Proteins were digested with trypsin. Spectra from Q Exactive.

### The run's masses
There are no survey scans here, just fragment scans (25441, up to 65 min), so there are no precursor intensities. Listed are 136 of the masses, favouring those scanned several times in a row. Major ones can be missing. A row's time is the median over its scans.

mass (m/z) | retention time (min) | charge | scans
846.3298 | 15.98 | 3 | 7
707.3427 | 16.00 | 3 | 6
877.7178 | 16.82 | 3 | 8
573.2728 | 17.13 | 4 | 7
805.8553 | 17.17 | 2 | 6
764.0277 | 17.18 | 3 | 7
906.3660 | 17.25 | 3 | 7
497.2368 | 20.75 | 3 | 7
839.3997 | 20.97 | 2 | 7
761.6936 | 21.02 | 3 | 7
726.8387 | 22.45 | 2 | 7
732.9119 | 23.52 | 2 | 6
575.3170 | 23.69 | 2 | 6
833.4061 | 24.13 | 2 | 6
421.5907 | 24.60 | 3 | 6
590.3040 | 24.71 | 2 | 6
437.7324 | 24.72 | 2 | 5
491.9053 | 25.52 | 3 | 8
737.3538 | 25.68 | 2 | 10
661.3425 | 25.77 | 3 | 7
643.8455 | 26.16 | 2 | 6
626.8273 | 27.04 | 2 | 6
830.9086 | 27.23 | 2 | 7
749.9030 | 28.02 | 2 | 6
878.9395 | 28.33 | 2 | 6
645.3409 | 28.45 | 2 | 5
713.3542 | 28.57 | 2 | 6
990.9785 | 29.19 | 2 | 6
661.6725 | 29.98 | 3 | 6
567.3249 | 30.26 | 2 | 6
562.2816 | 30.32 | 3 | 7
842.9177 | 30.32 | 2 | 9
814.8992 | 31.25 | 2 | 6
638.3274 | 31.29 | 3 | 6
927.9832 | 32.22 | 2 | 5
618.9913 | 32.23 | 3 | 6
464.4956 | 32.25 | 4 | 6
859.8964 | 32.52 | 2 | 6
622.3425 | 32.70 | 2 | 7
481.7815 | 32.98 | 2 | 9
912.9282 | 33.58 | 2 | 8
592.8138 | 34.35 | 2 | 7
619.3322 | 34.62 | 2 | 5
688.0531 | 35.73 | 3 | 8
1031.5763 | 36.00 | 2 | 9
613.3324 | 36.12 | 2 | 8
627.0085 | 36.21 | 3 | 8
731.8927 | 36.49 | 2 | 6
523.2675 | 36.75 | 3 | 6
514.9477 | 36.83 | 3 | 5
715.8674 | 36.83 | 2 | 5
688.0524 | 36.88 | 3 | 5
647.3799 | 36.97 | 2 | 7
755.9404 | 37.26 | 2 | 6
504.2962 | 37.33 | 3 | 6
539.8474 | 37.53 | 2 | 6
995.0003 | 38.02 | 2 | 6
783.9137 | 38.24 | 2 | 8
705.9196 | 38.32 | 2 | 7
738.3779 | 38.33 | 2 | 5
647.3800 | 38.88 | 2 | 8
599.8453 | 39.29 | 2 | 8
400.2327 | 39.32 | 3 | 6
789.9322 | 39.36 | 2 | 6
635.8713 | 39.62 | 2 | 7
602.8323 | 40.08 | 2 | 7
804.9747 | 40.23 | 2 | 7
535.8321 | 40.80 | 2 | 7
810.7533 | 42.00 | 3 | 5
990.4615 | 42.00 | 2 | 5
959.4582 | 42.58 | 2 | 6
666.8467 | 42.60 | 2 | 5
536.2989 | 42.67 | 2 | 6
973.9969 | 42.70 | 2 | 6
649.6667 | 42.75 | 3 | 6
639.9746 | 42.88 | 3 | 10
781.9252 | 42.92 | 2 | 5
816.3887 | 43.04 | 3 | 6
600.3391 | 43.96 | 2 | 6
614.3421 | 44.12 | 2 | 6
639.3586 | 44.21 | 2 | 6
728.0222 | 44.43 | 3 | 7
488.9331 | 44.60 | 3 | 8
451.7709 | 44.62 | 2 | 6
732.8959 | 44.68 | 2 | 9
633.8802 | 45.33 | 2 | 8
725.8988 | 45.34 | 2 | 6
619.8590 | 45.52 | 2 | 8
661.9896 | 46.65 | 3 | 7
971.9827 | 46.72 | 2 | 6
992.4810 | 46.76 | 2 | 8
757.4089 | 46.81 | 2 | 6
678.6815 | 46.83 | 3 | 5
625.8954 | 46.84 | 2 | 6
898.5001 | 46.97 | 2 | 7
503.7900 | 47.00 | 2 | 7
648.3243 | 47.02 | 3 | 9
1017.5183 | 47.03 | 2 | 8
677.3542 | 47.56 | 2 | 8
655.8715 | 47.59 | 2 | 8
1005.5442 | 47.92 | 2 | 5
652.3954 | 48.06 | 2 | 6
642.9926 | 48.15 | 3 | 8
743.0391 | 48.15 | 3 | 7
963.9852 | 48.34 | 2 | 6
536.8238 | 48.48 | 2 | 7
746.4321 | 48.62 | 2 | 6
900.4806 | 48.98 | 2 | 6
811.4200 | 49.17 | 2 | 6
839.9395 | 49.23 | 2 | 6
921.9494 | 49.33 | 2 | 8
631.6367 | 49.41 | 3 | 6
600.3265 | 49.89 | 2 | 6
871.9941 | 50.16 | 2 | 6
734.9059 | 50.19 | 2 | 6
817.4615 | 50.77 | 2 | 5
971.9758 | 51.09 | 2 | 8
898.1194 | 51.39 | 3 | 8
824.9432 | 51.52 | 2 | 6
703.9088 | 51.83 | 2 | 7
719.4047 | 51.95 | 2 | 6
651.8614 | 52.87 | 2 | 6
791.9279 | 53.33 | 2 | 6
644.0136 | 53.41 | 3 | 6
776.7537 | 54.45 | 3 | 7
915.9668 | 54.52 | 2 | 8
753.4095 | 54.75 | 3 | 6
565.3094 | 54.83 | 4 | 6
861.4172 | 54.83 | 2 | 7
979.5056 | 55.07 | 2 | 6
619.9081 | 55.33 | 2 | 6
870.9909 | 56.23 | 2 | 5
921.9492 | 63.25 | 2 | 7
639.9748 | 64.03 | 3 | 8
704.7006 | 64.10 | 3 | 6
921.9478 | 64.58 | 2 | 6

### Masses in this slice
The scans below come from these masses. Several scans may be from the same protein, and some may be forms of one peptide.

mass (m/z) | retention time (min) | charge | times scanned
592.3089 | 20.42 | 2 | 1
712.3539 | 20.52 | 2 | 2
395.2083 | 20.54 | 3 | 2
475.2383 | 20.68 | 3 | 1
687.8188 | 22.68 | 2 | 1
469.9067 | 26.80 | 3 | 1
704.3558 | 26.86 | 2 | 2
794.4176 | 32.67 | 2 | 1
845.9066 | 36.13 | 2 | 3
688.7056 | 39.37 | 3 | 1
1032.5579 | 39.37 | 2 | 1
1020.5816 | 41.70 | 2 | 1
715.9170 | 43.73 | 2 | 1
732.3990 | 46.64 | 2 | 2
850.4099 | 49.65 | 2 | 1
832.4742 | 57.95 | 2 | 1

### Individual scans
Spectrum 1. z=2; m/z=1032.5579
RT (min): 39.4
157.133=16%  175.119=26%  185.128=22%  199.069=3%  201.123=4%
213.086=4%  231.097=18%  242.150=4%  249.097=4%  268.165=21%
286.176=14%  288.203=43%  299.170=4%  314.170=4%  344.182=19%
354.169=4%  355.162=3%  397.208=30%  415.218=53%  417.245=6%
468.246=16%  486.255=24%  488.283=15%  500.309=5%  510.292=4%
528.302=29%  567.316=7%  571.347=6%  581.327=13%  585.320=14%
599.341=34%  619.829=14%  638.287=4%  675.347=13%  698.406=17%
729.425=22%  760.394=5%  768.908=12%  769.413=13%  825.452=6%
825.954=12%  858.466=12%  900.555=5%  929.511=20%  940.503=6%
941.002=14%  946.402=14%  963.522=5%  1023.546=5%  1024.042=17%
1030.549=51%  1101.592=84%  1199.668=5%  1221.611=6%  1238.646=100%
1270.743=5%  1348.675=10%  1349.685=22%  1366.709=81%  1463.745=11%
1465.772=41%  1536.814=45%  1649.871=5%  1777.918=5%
Candidate peptides:
1) AITELAVQHATAEQLAELR (0.99)
What each peak is: 157.133 a2; 175.119 y1; 185.128 b2; 213.086 int(TE-H2O); 231.097 int(TE); 242.150 int(QL); 268.165 b3-H2O; 286.176 b3; 288.203 y2; 299.170 int(AVQ); 314.170 int(ELA); 344.182 int(ITE); 397.208 b4-H2O; 415.218 b4; 417.245 y3; 488.283 y4; 500.309 a5; 510.292 b5-H2O; 528.302 b5; 571.347 a6; 581.327 b6-H2O; 599.341 b6; 619.829 y11^2; 675.347 y12-NH3^2; 698.406 b7; 729.425 y6; 760.394 y14-NH3^2; 768.908 y14^2; 769.413 y14^2 iso1; 825.452 y15^2; 825.954 y15^2 iso1; 858.466 y7; 929.511 y8; 940.503 y17^2; 941.002 y17^2 iso1; 963.522 b9; 1023.546 precursor-H2O^2; 1024.042 precursor-NH3^2; 1030.549 y9; 1101.592 y10; 1221.611 y11-NH3; 1238.646 y11; 1349.685 y12-NH3; 1366.709 y12; 1463.745 b14; 1465.772 y13; 1536.814 y14

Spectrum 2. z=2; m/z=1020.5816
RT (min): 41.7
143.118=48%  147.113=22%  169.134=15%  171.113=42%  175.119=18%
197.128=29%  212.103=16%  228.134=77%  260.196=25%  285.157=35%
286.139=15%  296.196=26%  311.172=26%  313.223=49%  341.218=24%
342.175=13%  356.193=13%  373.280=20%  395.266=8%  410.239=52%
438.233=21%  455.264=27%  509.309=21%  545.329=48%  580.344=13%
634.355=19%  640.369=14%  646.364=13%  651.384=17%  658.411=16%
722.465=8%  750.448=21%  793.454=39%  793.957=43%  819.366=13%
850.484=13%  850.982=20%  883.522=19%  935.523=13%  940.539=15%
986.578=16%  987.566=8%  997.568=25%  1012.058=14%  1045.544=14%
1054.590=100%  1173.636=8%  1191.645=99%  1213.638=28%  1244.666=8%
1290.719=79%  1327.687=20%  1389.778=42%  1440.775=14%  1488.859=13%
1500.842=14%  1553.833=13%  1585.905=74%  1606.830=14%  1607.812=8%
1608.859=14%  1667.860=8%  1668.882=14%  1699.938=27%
Candidate peptides:
1) AVGINPVVVHGGGPQIGDLLK (0.99)
What each peak is: 143.118 a2; 147.113 y1; 169.134 int(PV-CO); 171.113 b2; 197.128 int(PV); 212.103 int(NP); 228.134 b3; 260.196 y2; 285.157 int(GIN); 286.139 int(IGD); 296.196 int(PVV); 311.172 int(NPV); 313.223 a4; 341.218 b4; 373.280 y3; 395.266 int(PVVV); 410.239 int(NPVV); 438.233 b5-NH3; 455.264 b5; 545.329 y5; 634.355 b7-NH3; 651.384 b7; 658.411 y6; 750.448 b8; 793.454 y16^2; 793.957 y16^2 iso1; 850.484 y17^2; 850.982 y17^2 iso1; 883.522 y8; 935.523 y19^2; 940.539 y9; 986.578 b10; 997.568 y10; 1012.058 precursor-NH3^2; 1054.590 y11; 1173.636 y12-H2O; 1191.645 y12; 1290.719 y13; 1389.778 y14; 1488.859 y15; 1585.905 y16; 1699.938 y17

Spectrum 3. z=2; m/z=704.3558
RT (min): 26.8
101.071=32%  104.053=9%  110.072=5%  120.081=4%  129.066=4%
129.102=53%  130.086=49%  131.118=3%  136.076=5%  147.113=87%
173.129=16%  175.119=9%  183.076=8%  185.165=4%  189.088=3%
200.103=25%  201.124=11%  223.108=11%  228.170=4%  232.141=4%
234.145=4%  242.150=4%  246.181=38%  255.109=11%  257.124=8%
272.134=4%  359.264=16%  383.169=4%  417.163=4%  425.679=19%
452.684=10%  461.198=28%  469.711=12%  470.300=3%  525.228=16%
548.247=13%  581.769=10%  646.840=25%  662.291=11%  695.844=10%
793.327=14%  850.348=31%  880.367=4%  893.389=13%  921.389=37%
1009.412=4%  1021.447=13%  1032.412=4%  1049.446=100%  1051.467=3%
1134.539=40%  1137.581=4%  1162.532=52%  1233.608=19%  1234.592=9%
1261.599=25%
Candidate peptides:
1) DRFENMGAQLVK (0.99)
What each peak is: 101.071 imm(Q); 104.053 imm(M); 120.081 imm(F); 129.066 int(GA); 129.102 y1-H2O; 130.086 y1-NH3; 147.113 y1; 200.103 int(AQ); 228.170 y2-H2O; 242.150 int(QL); 246.181 y2; 255.109 b2-NH3; 257.124 int(GAQ); 272.134 b2; 359.264 y3; 417.163 b7-NH3^2; 425.679 b7^2; 452.684 b8-NH3^2; 461.198 b8^2; 470.300 y4-NH3; 525.228 b9^2; 548.247 b4; 581.769 b10^2; 646.840 y11^2; 662.291 b5; 695.844 precursor-NH3^2; 793.327 b6; 850.348 b7; 893.389 a8; 921.389 b8; 1021.447 a9; 1032.412 b9-NH3; 1049.446 b9; 1134.539 a10; 1162.532 b10; 1233.608 a11; 1261.599 b11

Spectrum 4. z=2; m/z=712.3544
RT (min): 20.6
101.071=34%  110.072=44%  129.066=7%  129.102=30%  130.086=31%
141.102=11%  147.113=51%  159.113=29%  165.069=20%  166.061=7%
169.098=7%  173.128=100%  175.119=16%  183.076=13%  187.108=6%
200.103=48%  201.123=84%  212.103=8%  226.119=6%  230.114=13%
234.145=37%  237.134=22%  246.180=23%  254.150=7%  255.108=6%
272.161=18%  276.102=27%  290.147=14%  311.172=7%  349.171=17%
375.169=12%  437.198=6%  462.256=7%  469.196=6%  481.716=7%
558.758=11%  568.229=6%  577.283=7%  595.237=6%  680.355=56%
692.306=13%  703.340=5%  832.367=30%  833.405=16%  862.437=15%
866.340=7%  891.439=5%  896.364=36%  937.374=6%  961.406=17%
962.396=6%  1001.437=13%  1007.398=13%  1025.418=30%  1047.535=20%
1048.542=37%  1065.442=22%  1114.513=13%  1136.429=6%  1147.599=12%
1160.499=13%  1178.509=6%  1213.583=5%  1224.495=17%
Compared with scan 3, this peptide measures about 16.00 Da heavier. Recurring here: scan 3's y1 and y2. Shifted by that mass, divided by the ion's charge: that scan's b7 to 866.340, b8 to 937.374, b8^2 to 469.196, b9 to 1065.442, b10 to 1178.509.
Candidate peptides:
1) DRFENM(ox)GAQLVK (0.90)
What each peak is: 101.071 imm(Q); 129.102 y1-H2O; 130.086 y1-NH3; 147.113 y1; 246.180 y2; 255.108 b2-NH3; 469.196 b8^2; 680.355 precursor-CH4SO^2; 703.340 precursor-H2O^2; 866.340 b7; 937.374 b8; 1001.437 b9-CH4SO; 1065.442 b9; 1160.499 b10-H2O; 1178.509 b10
Probably mixed in: SLAQEGM(ox)DDLDSK/2 at m/z 712.81, with 201.123 b2; 234.145 y2; 272.161 b3; 349.171 y3; 462.256 y4; 577.283 y5; 692.306 y6; 896.364 y8; 1224.495 y11

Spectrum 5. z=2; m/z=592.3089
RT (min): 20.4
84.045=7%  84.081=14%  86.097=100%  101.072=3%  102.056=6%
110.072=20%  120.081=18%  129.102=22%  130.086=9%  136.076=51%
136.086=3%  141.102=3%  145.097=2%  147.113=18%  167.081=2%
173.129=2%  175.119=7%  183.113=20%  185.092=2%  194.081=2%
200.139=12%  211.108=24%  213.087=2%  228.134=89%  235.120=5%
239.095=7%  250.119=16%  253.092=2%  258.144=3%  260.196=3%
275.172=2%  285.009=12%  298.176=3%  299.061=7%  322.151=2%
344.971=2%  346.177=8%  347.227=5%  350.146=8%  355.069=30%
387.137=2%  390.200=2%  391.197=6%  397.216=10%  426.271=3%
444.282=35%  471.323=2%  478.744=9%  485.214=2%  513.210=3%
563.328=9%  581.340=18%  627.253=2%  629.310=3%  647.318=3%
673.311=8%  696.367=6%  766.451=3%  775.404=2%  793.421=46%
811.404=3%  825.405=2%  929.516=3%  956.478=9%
Candidate peptides:
1) LNYPDHPSLK (0.99)
What each peak is: 84.081 imm(K-NH3); 86.097 imm(L/I); 110.072 imm(H); 129.102 y1-H2O; 130.086 y1-NH3; 136.076 imm(Y); 147.113 y1; 167.081 int(PS-H2O); 185.092 int(PS); 200.139 a2; 211.108 b2-NH3; 213.087 int(PD); 228.134 b2; 235.120 int(HP); 253.092 int(DH); 260.196 y2; 298.176 int(PSL); 322.151 int(HPS); 347.227 y3; 350.146 int(PDH); 391.197 b3; 397.216 y7^2; 426.271 y4-H2O; 444.282 y4; 478.744 y8^2; 513.210 int(YPDH); 563.328 y5-H2O; 581.340 y5; 647.318 int(PDHPSL); 696.367 y6; 775.404 y7-H2O; 793.421 y7; 956.478 y8

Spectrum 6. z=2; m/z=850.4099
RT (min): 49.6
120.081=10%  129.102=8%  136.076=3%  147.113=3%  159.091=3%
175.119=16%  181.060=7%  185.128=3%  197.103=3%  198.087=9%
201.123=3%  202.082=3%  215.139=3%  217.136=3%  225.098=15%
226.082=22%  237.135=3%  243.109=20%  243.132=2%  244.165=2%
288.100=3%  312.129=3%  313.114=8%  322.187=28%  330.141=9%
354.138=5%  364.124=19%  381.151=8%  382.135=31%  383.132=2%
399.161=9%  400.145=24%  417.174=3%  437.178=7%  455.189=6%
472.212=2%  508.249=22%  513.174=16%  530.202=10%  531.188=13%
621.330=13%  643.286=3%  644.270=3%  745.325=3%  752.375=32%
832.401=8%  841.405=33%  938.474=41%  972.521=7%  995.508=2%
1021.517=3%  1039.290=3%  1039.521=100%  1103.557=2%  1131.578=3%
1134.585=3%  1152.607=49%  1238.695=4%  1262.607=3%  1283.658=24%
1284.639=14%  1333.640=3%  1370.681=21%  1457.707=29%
Candidate peptides:
1) QNSSMITSVMLGEFR (0.99)
What each peak is: 120.081 imm(F); 175.119 y1; 202.082 int(NS); 215.139 int(IT); 225.098 b2-H2O; 226.082 b2-NH3; 243.109 b2; 312.129 b3-H2O; 313.114 b3-NH3; 322.187 y2; 330.141 b3; 399.161 b4-H2O; 400.145 b4-NH3; 417.174 b4; 508.249 y4; 530.202 b5-H2O; 531.188 b5-NH3; 621.330 y5; 643.286 b6-H2O; 644.270 b6-NH3; 745.325 b7-NH3; 752.375 y6; 841.405 precursor-H2O^2; 938.474 y8; 1021.517 y9-H2O; 1039.521 y9; 1134.585 y10-H2O; 1152.607 y10; 1283.658 y11; 1370.681 y12; 1457.707 y13

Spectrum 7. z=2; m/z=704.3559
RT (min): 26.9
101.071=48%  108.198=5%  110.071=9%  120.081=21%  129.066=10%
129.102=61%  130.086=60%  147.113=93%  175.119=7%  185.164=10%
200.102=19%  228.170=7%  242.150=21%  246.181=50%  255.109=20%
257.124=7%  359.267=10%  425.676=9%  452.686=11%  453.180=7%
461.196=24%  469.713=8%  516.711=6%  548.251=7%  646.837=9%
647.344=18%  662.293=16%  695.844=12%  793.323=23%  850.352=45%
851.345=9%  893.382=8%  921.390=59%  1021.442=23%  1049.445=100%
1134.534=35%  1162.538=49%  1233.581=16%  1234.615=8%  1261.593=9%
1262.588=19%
The same precursor as scan 3 and at about the same time. The peaks in common include scan 3's b8^2, b9, b10, b11, y1, y2, y3 and y11^2.
Candidate peptides:
1) DRFENMGAQLVK (0.99)
What each peak is: 101.071 imm(Q); 120.081 imm(F); 129.066 int(GA); 129.102 y1-H2O; 130.086 y1-NH3; 147.113 y1; 200.102 int(AQ); 228.170 y2-H2O; 242.150 int(QL); 246.181 y2; 255.109 b2-NH3; 257.124 int(GAQ); 359.267 y3; 425.676 b7^2; 452.686 b8-NH3^2; 461.196 b8^2; 516.711 b9-NH3^2; 548.251 b4; 646.837 y11^2; 662.293 b5; 695.844 precursor-NH3^2; 793.323 b6; 850.352 b7; 921.390 b8; 1049.445 b9; 1134.534 a10; 1162.538 b10; 1261.593 b11

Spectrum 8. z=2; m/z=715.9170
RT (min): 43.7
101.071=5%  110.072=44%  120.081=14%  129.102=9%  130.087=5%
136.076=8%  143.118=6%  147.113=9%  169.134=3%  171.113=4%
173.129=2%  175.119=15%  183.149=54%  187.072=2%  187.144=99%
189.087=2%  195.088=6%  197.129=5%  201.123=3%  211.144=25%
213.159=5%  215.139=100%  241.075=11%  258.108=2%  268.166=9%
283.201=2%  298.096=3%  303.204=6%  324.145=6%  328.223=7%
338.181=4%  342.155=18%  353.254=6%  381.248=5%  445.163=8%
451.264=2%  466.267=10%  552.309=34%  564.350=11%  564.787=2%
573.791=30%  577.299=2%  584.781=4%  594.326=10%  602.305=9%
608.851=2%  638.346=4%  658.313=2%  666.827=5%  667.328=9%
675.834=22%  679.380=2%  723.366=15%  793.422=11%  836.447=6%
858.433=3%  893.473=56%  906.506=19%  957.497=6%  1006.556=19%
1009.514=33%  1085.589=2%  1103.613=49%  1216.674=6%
Candidate peptides:
1) TLLPIGIEQYGVK (0.99)
What each peak is: 101.071 imm(Q); 129.102 y1-H2O; 130.087 y1-NH3; 136.076 imm(Y); 143.118 int(IG-CO); 147.113 y1; 171.113 int(IG); 183.149 int(LP-CO); 187.144 a2; 197.129 b2-H2O; 211.144 int(LP); 215.139 b2; 258.108 int(EQ); 268.166 int(PIG); 303.204 y3; 328.223 b3; 381.248 int(LPIG); 466.267 y4; 552.309 y10^2; 577.299 y5-NH3; 594.326 y5; 608.851 y11^2; 723.366 y6; 836.447 y7; 893.473 y8; 1006.556 y9; 1103.613 y10

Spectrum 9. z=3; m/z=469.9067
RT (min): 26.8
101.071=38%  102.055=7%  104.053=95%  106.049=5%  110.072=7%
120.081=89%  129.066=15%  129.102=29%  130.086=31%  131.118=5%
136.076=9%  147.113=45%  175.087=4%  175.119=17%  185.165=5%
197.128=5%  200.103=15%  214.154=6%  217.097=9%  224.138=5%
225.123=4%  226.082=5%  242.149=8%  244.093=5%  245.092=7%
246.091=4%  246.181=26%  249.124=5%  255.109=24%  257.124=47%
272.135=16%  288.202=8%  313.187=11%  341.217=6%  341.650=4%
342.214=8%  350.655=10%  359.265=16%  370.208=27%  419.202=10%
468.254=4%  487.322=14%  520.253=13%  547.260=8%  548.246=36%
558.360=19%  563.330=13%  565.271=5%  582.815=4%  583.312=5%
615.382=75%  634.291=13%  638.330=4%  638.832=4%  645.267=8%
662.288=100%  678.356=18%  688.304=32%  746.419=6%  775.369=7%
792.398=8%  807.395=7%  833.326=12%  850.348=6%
Same neutral mass as scan 7, in a different charge state and at about the same time. Shared peaks include that scan's b4, b5, b7, y1, y2 and y3.
Candidate peptides:
1) DRFENMGAQLVK (0.99)
What each peak is: 101.071 imm(Q); 102.055 imm(E); 104.053 imm(M); 120.081 imm(F); 129.066 int(GA); 129.102 y1-H2O; 130.086 y1-NH3; 147.113 y1; 200.103 int(AQ); 214.154 int(QL-CO); 226.082 int(EN-H2O); 242.149 int(QL); 244.093 int(EN); 246.091 int(NM); 246.181 y2; 255.109 b2-NH3; 257.124 int(GAQ); 272.135 b2; 313.187 int(AQL); 341.217 int(QLV); 359.265 y3; 370.208 int(GAQL); 419.202 b3; 487.322 y4; 520.253 a4; 547.260 int(RFEN); 548.246 b4; 558.360 y5; 615.382 y6; 634.291 a5; 638.330 y11-NH3^2; 638.832 y11-NH3^2 iso1; 645.267 b5-NH3; 662.288 b5; 746.419 y7; 833.326 b7-NH3; 850.348 b7

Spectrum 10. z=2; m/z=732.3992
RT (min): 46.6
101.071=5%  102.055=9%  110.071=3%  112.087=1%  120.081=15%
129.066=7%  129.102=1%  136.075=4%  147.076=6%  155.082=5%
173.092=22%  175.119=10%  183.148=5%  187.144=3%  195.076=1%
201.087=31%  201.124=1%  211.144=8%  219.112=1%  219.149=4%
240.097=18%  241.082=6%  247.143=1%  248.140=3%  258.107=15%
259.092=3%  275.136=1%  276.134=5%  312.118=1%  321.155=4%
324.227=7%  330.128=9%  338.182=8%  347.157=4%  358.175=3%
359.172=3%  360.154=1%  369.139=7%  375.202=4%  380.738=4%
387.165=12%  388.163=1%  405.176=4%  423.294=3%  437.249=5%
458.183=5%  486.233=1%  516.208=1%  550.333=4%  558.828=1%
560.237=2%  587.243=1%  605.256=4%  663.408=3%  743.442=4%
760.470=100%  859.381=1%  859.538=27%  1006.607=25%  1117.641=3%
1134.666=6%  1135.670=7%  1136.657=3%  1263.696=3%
Candidate peptides:
1) AEEQFVPLLVYR (0.99)
What each peak is: 101.071 imm(Q); 102.055 imm(E); 112.087 imm(R-NH3); 120.081 imm(F); 136.075 imm(Y); 173.092 a2; 175.119 y1; 183.148 int(PL-CO); 201.087 b2; 211.144 int(PL); 219.149 int(FV-CO); 240.097 int(EQ-H2O); 241.082 int(EE-H2O); 247.143 int(FV); 248.140 int(QF-CO); 258.107 int(EQ); 259.092 int(EE); 276.134 int(QF); 312.118 b3-H2O; 321.155 y2-NH3; 324.227 int(PLL); 330.128 b3; 338.182 y2; 375.202 int(QFV); 380.738 y6^2; 387.165 int(EQF-H2O); 405.176 int(EQF); 423.294 int(VPLL); 437.249 y3; 458.183 b4; 550.333 y4; 587.243 b5-H2O; 605.256 b5; 743.442 y6-NH3; 760.470 y6; 859.538 y7; 1006.607 y8; 1117.641 y9-NH3; 1134.666 y9; 1135.670 y9 iso1; 1263.696 y10

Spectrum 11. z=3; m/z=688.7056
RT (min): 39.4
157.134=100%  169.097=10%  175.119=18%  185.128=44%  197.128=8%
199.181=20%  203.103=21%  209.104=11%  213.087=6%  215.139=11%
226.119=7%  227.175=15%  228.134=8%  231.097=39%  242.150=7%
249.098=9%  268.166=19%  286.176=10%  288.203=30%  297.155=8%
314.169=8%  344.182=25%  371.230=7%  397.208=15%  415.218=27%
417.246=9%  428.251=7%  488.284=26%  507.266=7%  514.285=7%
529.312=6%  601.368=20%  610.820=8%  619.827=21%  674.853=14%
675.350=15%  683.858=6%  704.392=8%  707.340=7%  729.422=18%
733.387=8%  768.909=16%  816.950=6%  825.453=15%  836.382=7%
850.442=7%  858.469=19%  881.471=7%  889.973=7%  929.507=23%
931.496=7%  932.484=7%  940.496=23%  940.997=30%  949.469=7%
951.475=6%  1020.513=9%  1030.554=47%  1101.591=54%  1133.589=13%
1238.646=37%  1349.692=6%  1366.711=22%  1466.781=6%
Same neutral mass as scan 1, in a different charge state and at about the same time. The peaks in common include scan 1's y9, y10, y11, y11^2, y12, y14^2, y15^2 and y17^2.
Candidate peptides:
1) AITELAVQHATAEQLAELR (0.99)
What each peak is: 157.134 a2; 175.119 y1; 185.128 b2; 197.128 int(IT-H2O); 203.103 int(TE-CO); 209.104 int(HA); 213.087 int(TE-H2O); 215.139 int(IT); 228.134 int(VQ); 231.097 int(TE); 242.150 int(QL); 268.166 b3-H2O; 286.176 b3; 288.203 y2; 314.169 int(ELA); 344.182 int(ITE); 397.208 b4-H2O; 415.218 b4; 417.246 y3; 488.284 y4; 507.266 y9-NH3^2; 601.368 y5; 610.820 y11-H2O^2; 619.827 y11^2; 674.853 y12-H2O^2; 675.350 y12-NH3^2; 683.858 y12^2; 729.422 y6; 733.387 y13^2; 768.909 y14^2; 825.453 y15^2; 858.469 y7; 889.973 y16^2; 929.507 y8; 931.496 y17-H2O^2; 940.496 y17^2; 940.997 y17^2 iso1; 1030.554 y9; 1101.591 y10; 1238.646 y11; 1349.692 y12-NH3; 1366.711 y12

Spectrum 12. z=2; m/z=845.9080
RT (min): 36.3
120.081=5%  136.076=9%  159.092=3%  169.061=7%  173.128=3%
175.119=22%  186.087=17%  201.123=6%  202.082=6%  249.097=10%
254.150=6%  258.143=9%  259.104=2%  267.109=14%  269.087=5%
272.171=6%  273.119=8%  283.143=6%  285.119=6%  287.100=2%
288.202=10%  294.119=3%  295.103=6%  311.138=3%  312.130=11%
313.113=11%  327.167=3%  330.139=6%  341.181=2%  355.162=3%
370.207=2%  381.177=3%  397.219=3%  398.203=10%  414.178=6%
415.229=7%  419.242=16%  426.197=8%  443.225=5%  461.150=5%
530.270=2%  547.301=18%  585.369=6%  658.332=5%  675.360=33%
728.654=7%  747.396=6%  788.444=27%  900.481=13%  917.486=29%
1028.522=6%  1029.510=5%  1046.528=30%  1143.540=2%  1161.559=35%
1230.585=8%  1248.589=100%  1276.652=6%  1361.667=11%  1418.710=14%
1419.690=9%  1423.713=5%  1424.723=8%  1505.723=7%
Candidate peptides:
1) ANSGLSDEEIQQMIR (0.99)
What each peak is: 169.061 b2-NH3; 173.128 int(LS-CO); 175.119 y1; 186.087 b2; 201.123 int(LS); 202.082 int(NS); 258.143 int(SGL); 259.104 int(NSG); 273.119 b3; 288.202 y2; 312.130 b4-H2O; 313.113 b4-NH3; 330.139 b4; 370.207 int(IQQ); 415.229 a5; 419.242 y3; 426.197 b5-NH3; 443.225 b5; 461.150 int(SDEE); 530.270 y4-NH3; 547.301 y4; 658.332 y5-NH3; 675.360 y5; 788.444 y6; 917.486 y7; 1028.522 y8-H2O; 1029.510 y8-NH3; 1046.528 y8; 1143.540 y9-H2O; 1161.559 y9; 1230.585 y10-H2O; 1248.589 y10; 1361.667 y11; 1505.723 y13

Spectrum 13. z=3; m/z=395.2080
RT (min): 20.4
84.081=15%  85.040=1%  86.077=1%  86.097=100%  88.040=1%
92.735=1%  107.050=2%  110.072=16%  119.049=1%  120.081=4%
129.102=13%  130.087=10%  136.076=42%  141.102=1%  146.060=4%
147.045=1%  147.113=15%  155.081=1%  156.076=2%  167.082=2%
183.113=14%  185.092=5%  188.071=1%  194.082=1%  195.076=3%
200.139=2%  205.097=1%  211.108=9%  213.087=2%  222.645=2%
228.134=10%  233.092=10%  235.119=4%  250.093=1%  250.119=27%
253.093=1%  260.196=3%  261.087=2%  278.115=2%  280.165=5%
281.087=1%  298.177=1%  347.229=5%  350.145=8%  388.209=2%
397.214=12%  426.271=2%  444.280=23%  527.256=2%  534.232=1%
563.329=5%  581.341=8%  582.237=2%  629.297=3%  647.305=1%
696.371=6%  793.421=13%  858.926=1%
The same neutral mass as scan 5, at another charge and at about the same time. The peaks in common include scan 5's y1, y2, y3, y4, y5, y6, y7 and y7^2.
Candidate peptides:
1) LNYPDHPSLK (0.99)
What each peak is: 84.081 imm(K-NH3); 86.097 imm(L/I); 88.040 imm(D); 110.072 imm(H); 129.102 y1-H2O; 130.087 y1-NH3; 136.076 imm(Y); 147.113 y1; 167.082 int(PS-H2O); 185.092 int(PS); 200.139 a2; 211.108 b2-NH3; 213.087 int(PD); 222.645 y4^2; 228.134 b2; 235.119 int(HP); 250.119 int(NY-CO); 253.093 int(DH); 260.196 y2; 278.115 int(NY); 280.165 int(PSL-H2O); 298.177 int(PSL); 347.229 y3; 350.145 int(PDH); 388.209 y7-H2O^2; 397.214 y7^2; 426.271 y4-H2O; 444.280 y4; 527.256 y9-NH3^2; 534.232 int(PDHPS); 563.329 y5-H2O; 581.341 y5; 696.371 y6; 793.421 y7

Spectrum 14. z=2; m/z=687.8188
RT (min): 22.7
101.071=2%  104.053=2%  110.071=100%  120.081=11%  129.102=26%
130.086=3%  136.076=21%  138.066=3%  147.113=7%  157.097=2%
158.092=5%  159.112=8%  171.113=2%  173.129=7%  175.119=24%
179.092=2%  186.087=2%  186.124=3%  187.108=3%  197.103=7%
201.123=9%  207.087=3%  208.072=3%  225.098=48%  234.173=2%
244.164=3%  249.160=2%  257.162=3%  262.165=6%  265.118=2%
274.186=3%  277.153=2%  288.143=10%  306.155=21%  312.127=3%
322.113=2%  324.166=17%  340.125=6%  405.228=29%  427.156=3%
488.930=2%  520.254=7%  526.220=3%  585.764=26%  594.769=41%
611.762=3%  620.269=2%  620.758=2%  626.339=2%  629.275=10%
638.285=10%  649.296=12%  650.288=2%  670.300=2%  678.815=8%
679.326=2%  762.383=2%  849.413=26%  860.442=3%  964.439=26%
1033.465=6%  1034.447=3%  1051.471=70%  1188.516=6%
Candidate peptides:
1) VSHSDSIEDMVR (0.99)
What each peak is: 104.053 imm(M); 110.071 imm(H); 158.092 y1-NH3; 159.112 a2; 173.129 int(SI-CO); 175.119 y1; 187.108 b2; 197.103 int(SH-CO); 201.123 int(SI); 207.087 int(SH-H2O); 225.098 int(SH); 257.162 y2-NH3; 274.186 y2; 306.155 b3-H2O; 312.127 int(SHS); 322.113 int(HSD-H2O); 324.166 b3; 340.125 int(HSD); 405.228 y3; 427.156 int(SHSD); 520.254 y4; 526.220 b5; 585.764 y10-H2O^2; 594.769 y10^2; 629.275 y11-H2O^2; 638.285 y11^2; 649.296 y5; 678.815 precursor-H2O^2; 762.383 y6; 849.413 y7; 964.439 y8; 1033.465 y9-H2O; 1034.447 y9-NH3; 1051.471 y9

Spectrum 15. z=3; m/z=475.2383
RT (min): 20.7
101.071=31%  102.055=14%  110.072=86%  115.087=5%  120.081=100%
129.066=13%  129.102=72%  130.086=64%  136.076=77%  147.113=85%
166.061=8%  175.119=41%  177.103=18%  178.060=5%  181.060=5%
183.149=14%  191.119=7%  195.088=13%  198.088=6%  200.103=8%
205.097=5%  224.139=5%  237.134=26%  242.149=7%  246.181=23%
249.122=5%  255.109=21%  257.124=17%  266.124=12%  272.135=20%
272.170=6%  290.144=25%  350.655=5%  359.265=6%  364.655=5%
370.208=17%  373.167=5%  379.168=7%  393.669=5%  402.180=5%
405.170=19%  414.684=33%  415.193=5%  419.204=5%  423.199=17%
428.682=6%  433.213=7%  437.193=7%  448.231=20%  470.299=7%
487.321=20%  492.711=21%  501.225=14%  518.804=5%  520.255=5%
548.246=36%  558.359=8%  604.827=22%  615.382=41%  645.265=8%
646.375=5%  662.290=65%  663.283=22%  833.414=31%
Against scan 9, this peptide measures about 15.99 Da heavier. Recurring here: scan 9's b4, b5, y1, y2, y3, y4, y5 and y6.
Candidate peptides:
1) DRFENM(ox)GAQLVK (0.99)
What each peak is: 101.071 imm(Q); 102.055 imm(E); 120.081 imm(F); 129.066 int(GA); 129.102 y1-H2O; 130.086 y1-NH3; 147.113 y1; 200.103 int(AQ); 242.149 int(QL); 246.181 y2; 255.109 b2-NH3; 257.124 int(GAQ); 272.135 b2; 359.265 y3; 370.208 int(GAQL); 402.180 b3-NH3; 405.170 b6^2; 419.204 b3; 470.299 y4-NH3; 487.321 y4; 520.255 a4; 548.246 b4; 558.359 y5; 615.382 y6; 645.265 b5-NH3; 662.290 b5

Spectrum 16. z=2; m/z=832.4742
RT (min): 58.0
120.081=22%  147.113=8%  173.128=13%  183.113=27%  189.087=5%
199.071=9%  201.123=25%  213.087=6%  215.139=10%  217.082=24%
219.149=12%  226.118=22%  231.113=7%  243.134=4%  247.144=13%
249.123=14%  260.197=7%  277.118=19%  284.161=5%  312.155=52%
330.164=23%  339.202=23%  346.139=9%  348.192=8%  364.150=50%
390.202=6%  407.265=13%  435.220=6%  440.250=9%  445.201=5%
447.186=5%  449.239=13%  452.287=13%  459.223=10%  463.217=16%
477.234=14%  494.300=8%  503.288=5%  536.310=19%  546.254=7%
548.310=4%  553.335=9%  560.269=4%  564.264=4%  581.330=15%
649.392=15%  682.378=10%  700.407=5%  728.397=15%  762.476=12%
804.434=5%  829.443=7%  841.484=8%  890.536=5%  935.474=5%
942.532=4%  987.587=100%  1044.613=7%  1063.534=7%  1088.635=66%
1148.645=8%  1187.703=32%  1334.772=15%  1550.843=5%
Candidate peptides:
1) ISEFVTPQLLEFLK (0.90)
What each peak is: 120.081 imm(F); 147.113 y1; 173.128 a2; 183.113 b2-H2O; 189.087 int(SE-CO); 199.071 int(SE-H2O); 201.123 b2; 215.139 int(LE-CO); 217.082 int(SE); 219.149 int(FV-CO); 226.118 int(PQ); 243.134 int(LE); 247.144 int(FV); 249.123 int(EF-CO); 260.197 y2; 277.118 int(EF); 312.155 b3-H2O; 330.164 b3; 339.202 int(PQL); 346.139 int(SEF-H2O); 348.192 int(FVT); 364.150 int(SEF); 390.202 int(LEF); 407.265 y3; 440.250 int(TPQL); 449.239 a4; 452.287 int(PQLL); 459.223 b4-H2O; 463.217 int(SEFV); 477.234 b4; 494.300 y8^2; 503.288 int(LLEF); 536.310 y4; 581.330 int(PQLLE); 649.392 y5; 728.397 int(PQLLEF); 762.476 y6; 890.536 y7; 987.587 y8; 1088.635 y9; 1187.703 y10; 1334.772 y11; 1550.843 y13

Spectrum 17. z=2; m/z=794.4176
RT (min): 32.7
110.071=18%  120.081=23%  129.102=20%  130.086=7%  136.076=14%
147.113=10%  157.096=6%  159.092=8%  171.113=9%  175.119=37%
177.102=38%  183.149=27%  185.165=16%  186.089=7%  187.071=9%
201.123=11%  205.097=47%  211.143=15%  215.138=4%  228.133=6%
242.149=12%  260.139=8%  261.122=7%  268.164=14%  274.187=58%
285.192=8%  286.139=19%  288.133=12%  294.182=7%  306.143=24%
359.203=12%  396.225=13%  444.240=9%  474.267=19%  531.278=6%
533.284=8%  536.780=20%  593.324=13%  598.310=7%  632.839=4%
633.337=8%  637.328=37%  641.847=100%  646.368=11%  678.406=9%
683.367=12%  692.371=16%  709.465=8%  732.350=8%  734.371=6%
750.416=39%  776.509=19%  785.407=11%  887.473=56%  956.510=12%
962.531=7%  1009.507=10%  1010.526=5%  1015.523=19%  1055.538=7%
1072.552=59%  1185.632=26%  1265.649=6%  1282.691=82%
Candidate peptides:
1) GFTPLGQHLYAEVR (0.99)
What each peak is: 110.071 imm(H); 120.081 imm(F); 136.076 imm(Y); 171.113 int(LG); 175.119 y1; 177.102 a2; 183.149 int(PL-CO); 186.089 int(GQ); 205.097 b2; 211.143 int(PL); 268.164 int(PLG); 274.187 y2; 288.133 b3-H2O; 306.143 b3; 396.225 int(PLGQ); 444.240 y7^2; 474.267 y4; 533.284 int(PLGQH); 536.780 y9^2; 593.324 y10^2; 632.839 y11-H2O^2; 633.337 y11-NH3^2; 637.328 y5; 641.847 y11^2; 646.368 int(PLGQHL); 683.367 y12-H2O^2; 692.371 y12^2; 750.416 y6; 785.407 precursor-H2O^2; 887.473 y7; 1015.523 y8; 1072.552 y9; 1185.632 y10; 1265.649 y11-NH3; 1282.691 y11

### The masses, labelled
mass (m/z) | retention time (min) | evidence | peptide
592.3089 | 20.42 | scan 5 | LNYPDHPSLK
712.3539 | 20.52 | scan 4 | DRFENM(ox)GAQLVK
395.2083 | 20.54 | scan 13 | LNYPDHPSLK
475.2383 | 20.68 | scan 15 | DRFENM(ox)GAQLVK
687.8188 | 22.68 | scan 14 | VSHSDSIEDMVR
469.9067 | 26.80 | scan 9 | DRFENMGAQLVK
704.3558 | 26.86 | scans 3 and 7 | DRFENMGAQLVK
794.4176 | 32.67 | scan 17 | GFTPLGQHLYAEVR
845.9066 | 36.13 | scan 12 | ANSGLSDEEIQQMIR
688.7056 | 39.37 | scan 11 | AITELAVQHATAEQLAELR
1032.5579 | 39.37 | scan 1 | AITELAVQHATAEQLAELR
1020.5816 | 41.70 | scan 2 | AVGINPVVVHGGGPQIGDLLK
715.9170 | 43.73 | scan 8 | TLLPIGIEQYGVK
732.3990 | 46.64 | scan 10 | AEEQFVPLLVYR
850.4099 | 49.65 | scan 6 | QNSSMITSVMLGEFR
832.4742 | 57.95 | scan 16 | ISEFVTPQLLEFLK